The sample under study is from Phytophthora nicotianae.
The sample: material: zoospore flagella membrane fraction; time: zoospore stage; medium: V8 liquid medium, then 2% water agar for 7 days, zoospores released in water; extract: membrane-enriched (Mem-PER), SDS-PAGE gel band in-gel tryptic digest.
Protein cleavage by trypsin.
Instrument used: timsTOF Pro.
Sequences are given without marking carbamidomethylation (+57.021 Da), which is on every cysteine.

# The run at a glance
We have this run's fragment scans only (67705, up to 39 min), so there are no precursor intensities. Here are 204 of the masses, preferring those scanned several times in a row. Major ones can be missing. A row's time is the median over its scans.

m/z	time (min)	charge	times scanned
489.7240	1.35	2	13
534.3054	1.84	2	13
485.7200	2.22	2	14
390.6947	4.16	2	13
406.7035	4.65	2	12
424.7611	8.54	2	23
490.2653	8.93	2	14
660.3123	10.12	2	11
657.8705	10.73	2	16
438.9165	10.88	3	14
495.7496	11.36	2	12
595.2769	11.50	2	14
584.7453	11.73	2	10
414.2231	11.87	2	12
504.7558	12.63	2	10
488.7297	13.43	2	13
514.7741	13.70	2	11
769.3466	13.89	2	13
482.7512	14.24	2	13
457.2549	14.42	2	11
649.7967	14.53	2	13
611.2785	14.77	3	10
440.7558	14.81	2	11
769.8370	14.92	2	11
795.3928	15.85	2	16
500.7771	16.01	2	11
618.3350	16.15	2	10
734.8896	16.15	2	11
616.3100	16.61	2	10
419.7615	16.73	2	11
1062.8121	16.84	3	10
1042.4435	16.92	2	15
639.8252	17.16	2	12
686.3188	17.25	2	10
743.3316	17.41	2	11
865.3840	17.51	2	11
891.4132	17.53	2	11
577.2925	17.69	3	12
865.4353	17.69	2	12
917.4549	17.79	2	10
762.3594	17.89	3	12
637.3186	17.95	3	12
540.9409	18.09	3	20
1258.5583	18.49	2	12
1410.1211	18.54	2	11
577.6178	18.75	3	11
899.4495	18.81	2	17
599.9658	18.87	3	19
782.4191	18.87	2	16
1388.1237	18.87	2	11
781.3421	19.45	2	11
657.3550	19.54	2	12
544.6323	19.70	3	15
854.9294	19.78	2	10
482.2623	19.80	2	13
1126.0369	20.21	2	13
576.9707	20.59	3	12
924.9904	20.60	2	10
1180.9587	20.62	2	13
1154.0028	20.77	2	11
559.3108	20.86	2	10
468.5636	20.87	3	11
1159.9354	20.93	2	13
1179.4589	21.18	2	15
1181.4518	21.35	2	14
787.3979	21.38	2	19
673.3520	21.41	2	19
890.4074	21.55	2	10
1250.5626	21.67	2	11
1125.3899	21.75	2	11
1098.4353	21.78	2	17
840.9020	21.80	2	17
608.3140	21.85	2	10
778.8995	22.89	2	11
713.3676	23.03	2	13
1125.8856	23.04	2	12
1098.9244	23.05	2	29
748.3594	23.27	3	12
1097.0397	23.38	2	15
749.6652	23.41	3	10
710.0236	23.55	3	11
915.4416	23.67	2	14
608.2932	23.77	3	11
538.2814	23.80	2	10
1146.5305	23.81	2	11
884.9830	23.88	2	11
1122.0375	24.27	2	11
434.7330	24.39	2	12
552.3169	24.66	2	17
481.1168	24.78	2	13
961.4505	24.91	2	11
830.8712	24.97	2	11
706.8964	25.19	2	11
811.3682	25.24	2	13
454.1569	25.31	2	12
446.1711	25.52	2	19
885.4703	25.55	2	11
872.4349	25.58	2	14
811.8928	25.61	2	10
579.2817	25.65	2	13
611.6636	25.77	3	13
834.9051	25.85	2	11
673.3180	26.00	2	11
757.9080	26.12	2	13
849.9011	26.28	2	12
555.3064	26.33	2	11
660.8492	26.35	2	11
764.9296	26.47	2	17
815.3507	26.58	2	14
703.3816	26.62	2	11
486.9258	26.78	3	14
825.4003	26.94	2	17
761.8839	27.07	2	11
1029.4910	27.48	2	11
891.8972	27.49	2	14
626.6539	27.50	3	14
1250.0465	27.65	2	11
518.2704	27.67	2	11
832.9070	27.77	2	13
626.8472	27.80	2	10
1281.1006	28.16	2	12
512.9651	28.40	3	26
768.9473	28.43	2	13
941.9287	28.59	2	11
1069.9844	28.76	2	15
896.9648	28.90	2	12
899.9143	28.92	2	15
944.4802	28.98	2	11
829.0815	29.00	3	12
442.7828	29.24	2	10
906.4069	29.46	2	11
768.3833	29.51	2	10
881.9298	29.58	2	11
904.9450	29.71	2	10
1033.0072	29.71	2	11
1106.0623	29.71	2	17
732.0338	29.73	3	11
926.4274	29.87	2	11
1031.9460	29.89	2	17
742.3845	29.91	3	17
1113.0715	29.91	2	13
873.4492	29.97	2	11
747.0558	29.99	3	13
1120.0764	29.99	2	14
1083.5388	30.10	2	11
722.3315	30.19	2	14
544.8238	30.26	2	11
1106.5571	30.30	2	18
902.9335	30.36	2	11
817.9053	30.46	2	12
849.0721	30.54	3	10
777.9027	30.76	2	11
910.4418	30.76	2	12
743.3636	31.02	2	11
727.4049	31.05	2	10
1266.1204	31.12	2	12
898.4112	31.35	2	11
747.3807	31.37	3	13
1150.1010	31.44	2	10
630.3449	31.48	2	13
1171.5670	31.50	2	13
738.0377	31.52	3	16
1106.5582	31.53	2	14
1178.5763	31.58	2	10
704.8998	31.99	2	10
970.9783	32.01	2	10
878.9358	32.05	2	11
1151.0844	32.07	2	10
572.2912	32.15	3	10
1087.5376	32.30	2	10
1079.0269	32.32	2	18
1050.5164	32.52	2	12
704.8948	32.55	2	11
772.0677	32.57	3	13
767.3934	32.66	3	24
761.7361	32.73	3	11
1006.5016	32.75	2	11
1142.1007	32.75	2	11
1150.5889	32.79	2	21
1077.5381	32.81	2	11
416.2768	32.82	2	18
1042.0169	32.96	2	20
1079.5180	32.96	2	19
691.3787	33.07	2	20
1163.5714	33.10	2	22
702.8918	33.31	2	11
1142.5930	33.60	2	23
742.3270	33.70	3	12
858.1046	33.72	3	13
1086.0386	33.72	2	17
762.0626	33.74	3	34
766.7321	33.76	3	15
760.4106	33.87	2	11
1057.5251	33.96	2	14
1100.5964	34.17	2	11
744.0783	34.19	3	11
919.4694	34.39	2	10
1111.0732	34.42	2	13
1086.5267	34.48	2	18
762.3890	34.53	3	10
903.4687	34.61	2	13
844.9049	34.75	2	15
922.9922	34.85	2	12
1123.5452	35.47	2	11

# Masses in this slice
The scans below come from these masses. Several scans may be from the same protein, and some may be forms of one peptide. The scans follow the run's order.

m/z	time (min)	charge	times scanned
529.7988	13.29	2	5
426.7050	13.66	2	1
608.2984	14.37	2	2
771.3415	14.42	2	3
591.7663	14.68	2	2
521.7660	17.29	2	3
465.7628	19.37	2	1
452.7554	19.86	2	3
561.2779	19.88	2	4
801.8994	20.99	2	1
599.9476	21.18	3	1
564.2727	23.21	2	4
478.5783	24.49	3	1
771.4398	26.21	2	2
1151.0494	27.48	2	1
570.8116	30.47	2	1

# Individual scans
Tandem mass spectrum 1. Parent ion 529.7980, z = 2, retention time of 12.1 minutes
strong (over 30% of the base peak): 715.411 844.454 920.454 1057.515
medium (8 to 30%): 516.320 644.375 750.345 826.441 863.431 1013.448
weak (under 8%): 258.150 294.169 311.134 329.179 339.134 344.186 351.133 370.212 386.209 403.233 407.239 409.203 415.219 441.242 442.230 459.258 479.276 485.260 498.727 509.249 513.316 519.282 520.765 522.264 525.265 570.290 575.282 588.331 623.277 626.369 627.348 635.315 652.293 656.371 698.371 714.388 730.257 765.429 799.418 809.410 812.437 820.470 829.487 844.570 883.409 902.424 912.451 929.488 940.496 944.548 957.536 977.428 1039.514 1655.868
Likeliest peptide: TLEAQLQQK 0.99
Annotated peaks: y(2)-NH3+ = 258.150 | b(3)+ = 344.186 | internal QLQ = 370.212 | y(3)-NH3+ = 386.209 | y(3)+ = 403.233 | b(4)+ = 415.219 | internal LEAQ = 442.230 | y(8)++ = 479.276 | y(4)+ = 516.320 | b(5)-H2O+ = 525.265 | y(5)-NH3+ = 627.348 | y(5)+ = 644.375 | b(6)+ = 656.371 | y(6)-NH3+ = 698.371 | y(6)+ = 715.411 | y(7)-H2O+ = 826.441 | y(7)+ = 844.454 | y(8)-NH3+ = 940.496 | y(8)+ = 957.536

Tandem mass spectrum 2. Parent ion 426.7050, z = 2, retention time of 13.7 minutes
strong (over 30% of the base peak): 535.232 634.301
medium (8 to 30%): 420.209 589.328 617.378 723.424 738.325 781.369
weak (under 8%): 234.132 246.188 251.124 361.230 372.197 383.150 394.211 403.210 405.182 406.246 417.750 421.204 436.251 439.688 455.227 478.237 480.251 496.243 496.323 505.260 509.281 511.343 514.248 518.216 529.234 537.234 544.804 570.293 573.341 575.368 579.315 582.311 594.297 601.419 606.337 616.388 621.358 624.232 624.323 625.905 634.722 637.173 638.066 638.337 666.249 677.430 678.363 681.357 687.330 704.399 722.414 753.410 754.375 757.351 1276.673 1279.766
Likeliest peptide: AFVDNMR 0.60 / none of these 0.40
Annotated peaks: y(3)+ = 420.209 | b(5)-H2O+ = 529.234 | y(4)+ = 535.232 | y(5)+ = 634.301 | y(6)+ = 781.369

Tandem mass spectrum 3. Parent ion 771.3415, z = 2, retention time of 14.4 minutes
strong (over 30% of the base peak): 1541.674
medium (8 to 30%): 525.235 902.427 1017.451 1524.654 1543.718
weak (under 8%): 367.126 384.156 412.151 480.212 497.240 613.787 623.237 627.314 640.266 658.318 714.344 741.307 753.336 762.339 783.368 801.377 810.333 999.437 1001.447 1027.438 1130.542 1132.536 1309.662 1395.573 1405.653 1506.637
Likeliest peptide: (pyro)-QDANIDTSSDDIHK 0.99
Annotated peaks: a(4)+ = 384.156 | b(4)+ = 412.151 | a(5)+ = 497.240 | b(5)+ = 525.235 | y(11)-H2O++ = 613.787 | b(6)-NH3+ = 623.237 | y(5)+ = 627.314 | b(6)+ = 640.266 | y(12)++ = 658.318 | y(6)+ = 714.344 | b(7)+ = 741.307 | precursor-H2O++ = 762.339 | y(7)-H2O+ = 783.368 | y(7)+ = 801.377 | b(8)-H2O+ = 810.333 | y(8)+ = 902.427 | y(9)-H2O+ = 999.437 | y(9)+ = 1017.451 | y(10)+ = 1130.542 | b(13)+ = 1395.573 | precursor+ = 1541.674

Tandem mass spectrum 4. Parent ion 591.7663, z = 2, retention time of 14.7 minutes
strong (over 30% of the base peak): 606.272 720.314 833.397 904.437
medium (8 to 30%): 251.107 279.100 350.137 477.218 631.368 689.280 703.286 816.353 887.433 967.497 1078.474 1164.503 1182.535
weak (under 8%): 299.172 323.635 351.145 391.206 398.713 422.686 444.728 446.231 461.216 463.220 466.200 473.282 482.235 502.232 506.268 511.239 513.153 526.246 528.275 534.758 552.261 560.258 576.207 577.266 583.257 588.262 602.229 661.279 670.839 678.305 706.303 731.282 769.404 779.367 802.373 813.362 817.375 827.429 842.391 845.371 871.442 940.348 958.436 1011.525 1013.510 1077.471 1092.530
Likeliest peptide: DYALNEACAR 0.99
Annotated peaks: a(2)+ = 251.107 | b(2)+ = 279.100 | internal ALN = 299.172 | b(3)+ = 350.137 | b(4)+ = 463.220 | b(5)+ = 577.266 | precursor-NH3++ = 583.257 | y(5)-H2O+ = 588.262 | y(5)+ = 606.272 | b(6)-NH3+ = 689.280 | y(6)-NH3+ = 703.286 | b(6)+ = 706.303 | y(6)+ = 720.314 | y(7)+ = 833.397 | y(8)+ = 904.437 | precursor+ = 1182.535

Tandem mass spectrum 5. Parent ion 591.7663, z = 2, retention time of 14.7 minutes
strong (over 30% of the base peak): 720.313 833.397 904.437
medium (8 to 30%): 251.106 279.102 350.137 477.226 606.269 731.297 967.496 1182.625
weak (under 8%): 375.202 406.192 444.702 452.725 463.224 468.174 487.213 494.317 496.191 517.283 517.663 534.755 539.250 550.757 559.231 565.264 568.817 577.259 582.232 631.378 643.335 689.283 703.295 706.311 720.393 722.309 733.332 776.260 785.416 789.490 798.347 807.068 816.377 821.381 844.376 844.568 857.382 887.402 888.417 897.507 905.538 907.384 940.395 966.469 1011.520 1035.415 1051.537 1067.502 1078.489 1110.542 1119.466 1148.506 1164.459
The same precursor as scan 4 and at about the same time. Shared peaks include that scan's b(3)+, b(4)+, b(5)+, b(6)+, y(5)+, y(6)+, y(7)+ and y(8)+.
Likeliest peptide: DYALNEACAR 0.99
Annotated peaks: a(2)+ = 251.106 | b(2)+ = 279.102 | b(3)+ = 350.137 | y(3)+ = 406.192 | y(8)++ = 452.725 | b(4)+ = 463.224 | y(4)+ = 477.226 | b(5)+ = 577.259 | y(5)+ = 606.269 | b(6)-NH3+ = 689.283 | y(6)-NH3+ = 703.295 | b(6)+ = 706.311 | y(6)+ = 720.313 | y(7)-NH3+ = 816.377 | y(7)+ = 833.397 | y(8)-NH3+ = 887.402 | y(8)+ = 904.437 | y(9)+ = 1067.502

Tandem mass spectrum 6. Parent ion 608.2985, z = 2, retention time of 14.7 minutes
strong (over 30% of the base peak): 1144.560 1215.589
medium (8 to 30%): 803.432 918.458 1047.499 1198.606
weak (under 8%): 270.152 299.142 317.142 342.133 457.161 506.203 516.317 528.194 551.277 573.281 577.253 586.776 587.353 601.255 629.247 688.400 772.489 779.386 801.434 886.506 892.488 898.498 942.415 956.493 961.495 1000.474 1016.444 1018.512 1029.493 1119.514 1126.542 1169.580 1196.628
Likeliest peptide: APEDDTAEIVR 0.99
Annotated peaks: internal PED = 342.133 | internal PEDD = 457.161 | y(4)+ = 516.317 | b(5)+ = 528.194 | y(5)+ = 587.353 | b(6)+ = 629.247 | y(6)+ = 688.400 | y(7)+ = 803.432 | y(8)+ = 918.458 | b(9)+ = 942.415 | y(9)-H2O+ = 1029.493 | y(9)+ = 1047.499 | y(10)-H2O+ = 1126.542 | y(10)+ = 1144.560 | precursor+ = 1215.589

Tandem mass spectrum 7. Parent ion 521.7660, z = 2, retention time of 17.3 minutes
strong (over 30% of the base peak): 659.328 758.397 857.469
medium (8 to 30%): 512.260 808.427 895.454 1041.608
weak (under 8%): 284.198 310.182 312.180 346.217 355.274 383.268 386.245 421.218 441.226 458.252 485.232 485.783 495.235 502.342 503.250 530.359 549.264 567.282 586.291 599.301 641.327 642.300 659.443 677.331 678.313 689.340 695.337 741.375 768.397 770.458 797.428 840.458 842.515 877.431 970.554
Likeliest peptide: FSLQQEYK 0.90
Annotated peaks: y(2)+ = 310.182 | y(3)-H2O+ = 421.218 | b(4)-H2O+ = 458.252 | y(4)-H2O+ = 549.264 | y(4)+ = 567.282 | b(5)-H2O+ = 586.291 | y(5)-H2O+ = 677.331 | y(5)-NH3+ = 678.313 | y(5)+ = 695.337 | y(6)+ = 808.427 | y(7)-H2O+ = 877.431 | y(7)+ = 895.454
Another precursor seems to contribute: ALVVFAEHR, 2+, precursor 521.30. Ions: b(3)+ = 284.198 | y(2)+ = 312.180 | b(4)+ = 383.268 | y(3)+ = 441.226 | y(4)+ = 512.260 | y(5)+ = 659.328 | y(6)+ = 758.397 | y(7)+ = 857.469 | y(8)+ = 970.554

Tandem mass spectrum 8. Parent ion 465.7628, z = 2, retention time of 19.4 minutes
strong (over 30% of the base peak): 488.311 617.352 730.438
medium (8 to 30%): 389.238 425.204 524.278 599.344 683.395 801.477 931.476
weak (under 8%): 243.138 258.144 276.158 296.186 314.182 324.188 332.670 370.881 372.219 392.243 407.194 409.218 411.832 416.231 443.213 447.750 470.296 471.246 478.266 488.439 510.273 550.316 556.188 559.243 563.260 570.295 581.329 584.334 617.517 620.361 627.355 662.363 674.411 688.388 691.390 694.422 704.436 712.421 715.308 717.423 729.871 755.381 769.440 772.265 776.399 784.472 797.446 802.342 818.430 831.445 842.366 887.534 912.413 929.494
Likeliest peptide: EALEVLEK 0.98
Annotated peaks: y(2)-H2O+ = 258.144 | y(2)+ = 276.158 | y(3)-NH3+ = 372.219 | y(3)+ = 389.238 | b(4)-H2O+ = 425.204 | b(4)+ = 443.213 | y(4)-H2O+ = 470.296 | internal EVLE = 471.246 | y(4)+ = 488.311 | b(5)-H2O+ = 524.278 | y(5)-H2O+ = 599.344 | y(5)+ = 617.352 | y(6)-H2O+ = 712.421 | y(6)+ = 730.438 | y(7)+ = 801.477

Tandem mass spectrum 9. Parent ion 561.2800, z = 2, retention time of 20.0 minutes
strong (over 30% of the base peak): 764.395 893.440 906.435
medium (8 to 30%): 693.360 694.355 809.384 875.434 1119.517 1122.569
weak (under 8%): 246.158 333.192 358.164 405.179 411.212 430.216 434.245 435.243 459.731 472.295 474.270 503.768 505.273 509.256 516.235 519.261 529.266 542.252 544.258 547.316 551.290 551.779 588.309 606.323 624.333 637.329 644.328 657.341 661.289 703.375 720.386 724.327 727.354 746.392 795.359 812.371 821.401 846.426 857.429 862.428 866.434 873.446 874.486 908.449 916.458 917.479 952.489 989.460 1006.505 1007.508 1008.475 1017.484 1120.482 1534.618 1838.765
Likeliest peptide: DLEASTATWK 0.99
Annotated peaks: y(2)+ = 333.192 | b(3)+ = 358.164 | y(3)+ = 434.245 | y(9)++ = 503.768 | y(4)+ = 505.273 | b(5)+ = 516.235 | y(5)-H2O+ = 588.309 | y(5)+ = 606.323 | y(6)+ = 693.360 | y(7)-H2O+ = 746.392 | y(7)+ = 764.395 | y(8)-H2O+ = 875.434 | y(8)+ = 893.440 | y(9)+ = 1006.505

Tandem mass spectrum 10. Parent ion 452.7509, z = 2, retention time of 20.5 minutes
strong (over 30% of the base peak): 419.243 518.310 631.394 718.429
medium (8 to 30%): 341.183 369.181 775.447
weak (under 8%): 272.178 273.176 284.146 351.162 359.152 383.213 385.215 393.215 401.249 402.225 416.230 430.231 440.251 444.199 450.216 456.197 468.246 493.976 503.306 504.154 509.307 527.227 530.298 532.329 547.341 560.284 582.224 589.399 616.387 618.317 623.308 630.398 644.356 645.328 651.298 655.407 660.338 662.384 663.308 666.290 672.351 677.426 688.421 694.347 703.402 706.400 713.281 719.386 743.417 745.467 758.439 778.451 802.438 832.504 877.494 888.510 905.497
Likeliest peptide: EGSIVFPR 0.99
Annotated peaks: b(4)-H2O+ = 369.181 | y(3)+ = 419.243 | b(5)-H2O+ = 468.246 | y(4)+ = 518.310 | y(5)+ = 631.394 | y(6)+ = 718.429 | y(7)+ = 775.447

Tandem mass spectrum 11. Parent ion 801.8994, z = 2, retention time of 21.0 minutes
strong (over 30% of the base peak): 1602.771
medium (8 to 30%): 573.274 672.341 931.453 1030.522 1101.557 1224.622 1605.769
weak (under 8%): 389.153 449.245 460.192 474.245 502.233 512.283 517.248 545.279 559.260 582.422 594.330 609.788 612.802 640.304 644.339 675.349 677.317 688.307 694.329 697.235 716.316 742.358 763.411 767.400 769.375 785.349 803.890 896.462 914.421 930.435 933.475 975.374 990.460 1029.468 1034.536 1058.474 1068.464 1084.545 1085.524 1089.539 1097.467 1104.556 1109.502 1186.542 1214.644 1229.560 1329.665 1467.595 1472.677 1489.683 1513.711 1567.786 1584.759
Likeliest peptide: LCDIAVEQNDANLK 0.99
Annotated peaks: b(3)+ = 389.153 | internal CDIA = 460.192 | b(4)+ = 502.233 | a(5)+ = 545.279 | b(5)+ = 573.274 | b(6)+ = 672.341 | y(8)-NH3+ = 914.421 | y(8)+ = 931.453 | y(9)+ = 1030.522 | y(10)-NH3+ = 1084.545 | y(10)+ = 1101.557 | y(11)+ = 1214.644 | b(11)+ = 1229.560 | y(12)+ = 1329.665 | y(13)-NH3+ = 1472.677 | y(13)+ = 1489.683

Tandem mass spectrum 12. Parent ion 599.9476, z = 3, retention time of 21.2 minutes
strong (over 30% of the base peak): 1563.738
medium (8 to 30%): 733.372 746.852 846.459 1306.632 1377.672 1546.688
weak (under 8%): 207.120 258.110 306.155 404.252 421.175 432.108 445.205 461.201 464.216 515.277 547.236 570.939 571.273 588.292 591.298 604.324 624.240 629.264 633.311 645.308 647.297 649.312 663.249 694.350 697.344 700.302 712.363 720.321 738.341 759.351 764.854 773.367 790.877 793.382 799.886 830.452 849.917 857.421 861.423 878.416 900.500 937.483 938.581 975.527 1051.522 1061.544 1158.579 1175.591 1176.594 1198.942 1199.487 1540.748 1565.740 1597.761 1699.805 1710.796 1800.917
Likeliest peptide: SFADAMNSQLEAEKEK 0.99
Annotated peaks: internal ADA = 258.110 | y(3)+ = 404.252 | b(4)+ = 421.175 | y(4)-H2O+ = 515.277 | y(15)+++ = 570.939 | y(10)++ = 588.292 | y(5)+ = 604.324 | y(11)-NH3++ = 645.308 | y(6)+ = 733.372 | y(13)-NH3++ = 738.341 | y(13)++ = 746.852 | y(14)-H2O++ = 773.367 | y(7)+ = 846.459 | y(9)+ = 1061.544 | y(10)-NH3+ = 1158.579 | y(10)+ = 1175.591 | y(11)+ = 1306.632 | y(12)+ = 1377.672 | y(14)-NH3+ = 1546.688 | y(14)+ = 1563.738 | y(15)+ = 1710.796

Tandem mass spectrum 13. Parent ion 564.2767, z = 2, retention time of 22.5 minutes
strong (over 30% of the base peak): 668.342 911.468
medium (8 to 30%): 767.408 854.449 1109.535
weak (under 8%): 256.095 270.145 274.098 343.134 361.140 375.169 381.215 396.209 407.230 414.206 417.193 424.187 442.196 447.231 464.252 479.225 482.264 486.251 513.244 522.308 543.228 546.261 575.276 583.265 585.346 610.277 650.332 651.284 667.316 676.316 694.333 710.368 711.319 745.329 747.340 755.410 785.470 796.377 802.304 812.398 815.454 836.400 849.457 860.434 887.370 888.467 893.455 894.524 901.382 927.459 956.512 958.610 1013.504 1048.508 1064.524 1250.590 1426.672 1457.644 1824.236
Likeliest peptide: DTGSVWTYAK 0.99
Annotated peaks: b(3)-H2O+ = 256.095 | b(3)+ = 274.098 | b(4)+ = 361.140 | y(3)+ = 381.215 | b(5)-H2O+ = 442.196 | y(8)-H2O++ = 447.231 | y(4)-H2O+ = 464.252 | y(4)+ = 482.264 | y(5)-H2O+ = 650.332 | y(5)+ = 668.342 | b(7)+ = 747.340 | y(6)+ = 767.408 | y(7)+ = 854.449 | y(8)-H2O+ = 893.455 | y(8)+ = 911.468

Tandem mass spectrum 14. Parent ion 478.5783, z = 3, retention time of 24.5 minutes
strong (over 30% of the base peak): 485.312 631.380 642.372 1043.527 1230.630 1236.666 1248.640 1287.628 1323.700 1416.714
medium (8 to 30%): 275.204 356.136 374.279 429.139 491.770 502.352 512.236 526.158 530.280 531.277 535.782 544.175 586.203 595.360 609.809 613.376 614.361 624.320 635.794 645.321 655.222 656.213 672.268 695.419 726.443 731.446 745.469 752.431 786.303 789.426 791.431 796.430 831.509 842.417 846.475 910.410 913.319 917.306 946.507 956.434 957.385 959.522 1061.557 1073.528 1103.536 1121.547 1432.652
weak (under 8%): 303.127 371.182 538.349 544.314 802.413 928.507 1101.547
Likeliest peptide: WWDDSLEQVKK 0.99
Annotated peaks: y(2)+ = 275.204 | y(3)+ = 374.279 | y(4)-NH3+ = 485.312 | y(9)++ = 531.277 | y(5)-H2O+ = 613.376 | y(5)-NH3+ = 614.361 | y(10)++ = 624.320 | y(5)+ = 631.380 | b(10)-NH3++ = 635.794 | y(6)-H2O+ = 726.443 | y(7)+ = 831.509 | y(8)-H2O+ = 928.507 | y(8)+ = 946.507 | y(9)-H2O+ = 1043.527 | y(9)+ = 1061.557

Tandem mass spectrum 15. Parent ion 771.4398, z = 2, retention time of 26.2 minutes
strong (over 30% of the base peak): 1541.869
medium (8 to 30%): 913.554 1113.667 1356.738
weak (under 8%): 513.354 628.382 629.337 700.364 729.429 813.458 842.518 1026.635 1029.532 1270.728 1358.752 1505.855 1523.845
Likeliest peptide: GQSGVSLAITDPLRK 0.99
Annotated peaks: y(4)+ = 513.354 | y(5)+ = 628.382 | b(7)+ = 629.337 | b(8)+ = 700.364 | y(6)+ = 729.429 | b(9)+ = 813.458 | y(7)+ = 842.518 | y(8)+ = 913.554 | y(9)+ = 1026.635 | b(11)+ = 1029.532 | y(10)+ = 1113.667 | precursor+ = 1541.869

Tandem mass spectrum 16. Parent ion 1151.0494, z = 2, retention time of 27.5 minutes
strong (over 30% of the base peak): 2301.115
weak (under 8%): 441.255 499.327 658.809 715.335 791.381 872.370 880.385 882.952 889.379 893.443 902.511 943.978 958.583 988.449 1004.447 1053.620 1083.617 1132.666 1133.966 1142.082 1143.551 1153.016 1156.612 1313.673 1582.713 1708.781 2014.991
Likeliest peptide: none found

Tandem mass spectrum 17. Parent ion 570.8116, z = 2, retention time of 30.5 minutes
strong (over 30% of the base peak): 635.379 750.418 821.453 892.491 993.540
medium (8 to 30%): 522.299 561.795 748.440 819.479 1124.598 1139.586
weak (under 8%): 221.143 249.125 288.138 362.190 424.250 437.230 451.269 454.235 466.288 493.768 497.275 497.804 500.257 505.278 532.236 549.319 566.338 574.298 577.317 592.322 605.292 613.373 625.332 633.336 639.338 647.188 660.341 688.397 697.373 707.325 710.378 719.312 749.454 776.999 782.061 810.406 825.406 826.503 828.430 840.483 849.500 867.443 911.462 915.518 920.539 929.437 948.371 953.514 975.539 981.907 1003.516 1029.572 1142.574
Likeliest peptide: FTAADIAYLR 0.99
Annotated peaks: b(2)+ = 249.125 | y(3)+ = 451.269 | y(9)++ = 497.275 | y(4)-NH3+ = 505.278 | y(4)+ = 522.299 | precursor-H2O++ = 561.795 | y(6)+ = 750.418 | y(7)+ = 821.453 | y(8)+ = 892.491 | y(9)-H2O+ = 975.539 | y(9)+ = 993.540

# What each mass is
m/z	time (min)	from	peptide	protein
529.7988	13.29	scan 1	TLEAQLQQK	Uncharacterized protein (W2H5L1)
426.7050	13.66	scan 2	AFVDNMR (uncertain)	Uncharacterized protein (W2H5L1), if the peptide is right
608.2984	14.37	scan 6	APEDDTAEIVR	Uncharacterized protein (W2H5L1)
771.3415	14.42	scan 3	(pyro)-QDANIDTSSDDIHK	Ankyrin repeat domain-containing protein 50 (W2LRR3)
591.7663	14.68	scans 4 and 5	DYALNEACAR	Expansin-like EG45 domain-containing protein (W2P0M3)
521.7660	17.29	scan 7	FSLQQEYK	Calcineurin-like phosphoesterase domain-containing protein (W2NJR1)
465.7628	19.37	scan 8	EALEVLEK	Uncharacterized protein (W2H5L1)
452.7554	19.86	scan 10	EGSIVFPR	Nicotinate phosphoribosyltransferase (W2NCV0)
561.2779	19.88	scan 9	DLEASTATWK	Calcineurin-like phosphoesterase domain-containing protein (W2NJR1)
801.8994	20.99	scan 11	LCDIAVEQNDANLK	Uncharacterized protein (W2H5L1)
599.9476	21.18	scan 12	SFADAMNSQLEAEKEK	Uncharacterized protein (W2H5L1)
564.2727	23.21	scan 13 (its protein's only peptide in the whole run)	DTGSVWTYAK	Carboxypeptidase (A0A0W8C9F7) (rests on one peptide)
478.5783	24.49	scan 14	WWDDSLEQVKK	Calcineurin-like phosphoesterase domain-containing protein (W2NJR1)
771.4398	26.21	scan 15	GQSGVSLAITDPLRK	Ankyrin repeat domain-containing protein 50 (W2LRR3)
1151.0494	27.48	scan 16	unknown	-
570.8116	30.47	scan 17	FTAADIAYLR	Nicotinate phosphoribosyltransferase (W2NCV0)

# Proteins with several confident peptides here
- Scans 1, 6, 8, 11 and 12: 5 peptides of Uncharacterized protein (L914_05647, W2H5L1). These scans cover residues 105-120, 123-131, 647-654, 666-676 and 719-732 of its 783 residues. Scan 2 may belong here too.
- Scans 3 and 15: 2 peptides of Ankyrin repeat domain-containing protein 50 (AM587_10014239, W2LRR3). These scans cover residues 55-69 and 73-86 of its 207 residues.
- Scans 7, 9 and 14: 3 peptides of Calcineurin-like phosphoesterase domain-containing protein (L914_07472, W2NJR1). These scans cover residues 231-238 and 334-354 of its 503 residues.
- Scans 10 and 17: 2 peptides of Nicotinate phosphoribosyltransferase (L914_09435, W2NCV0). These scans cover residues 73-82 and 111-118 of its 533 residues.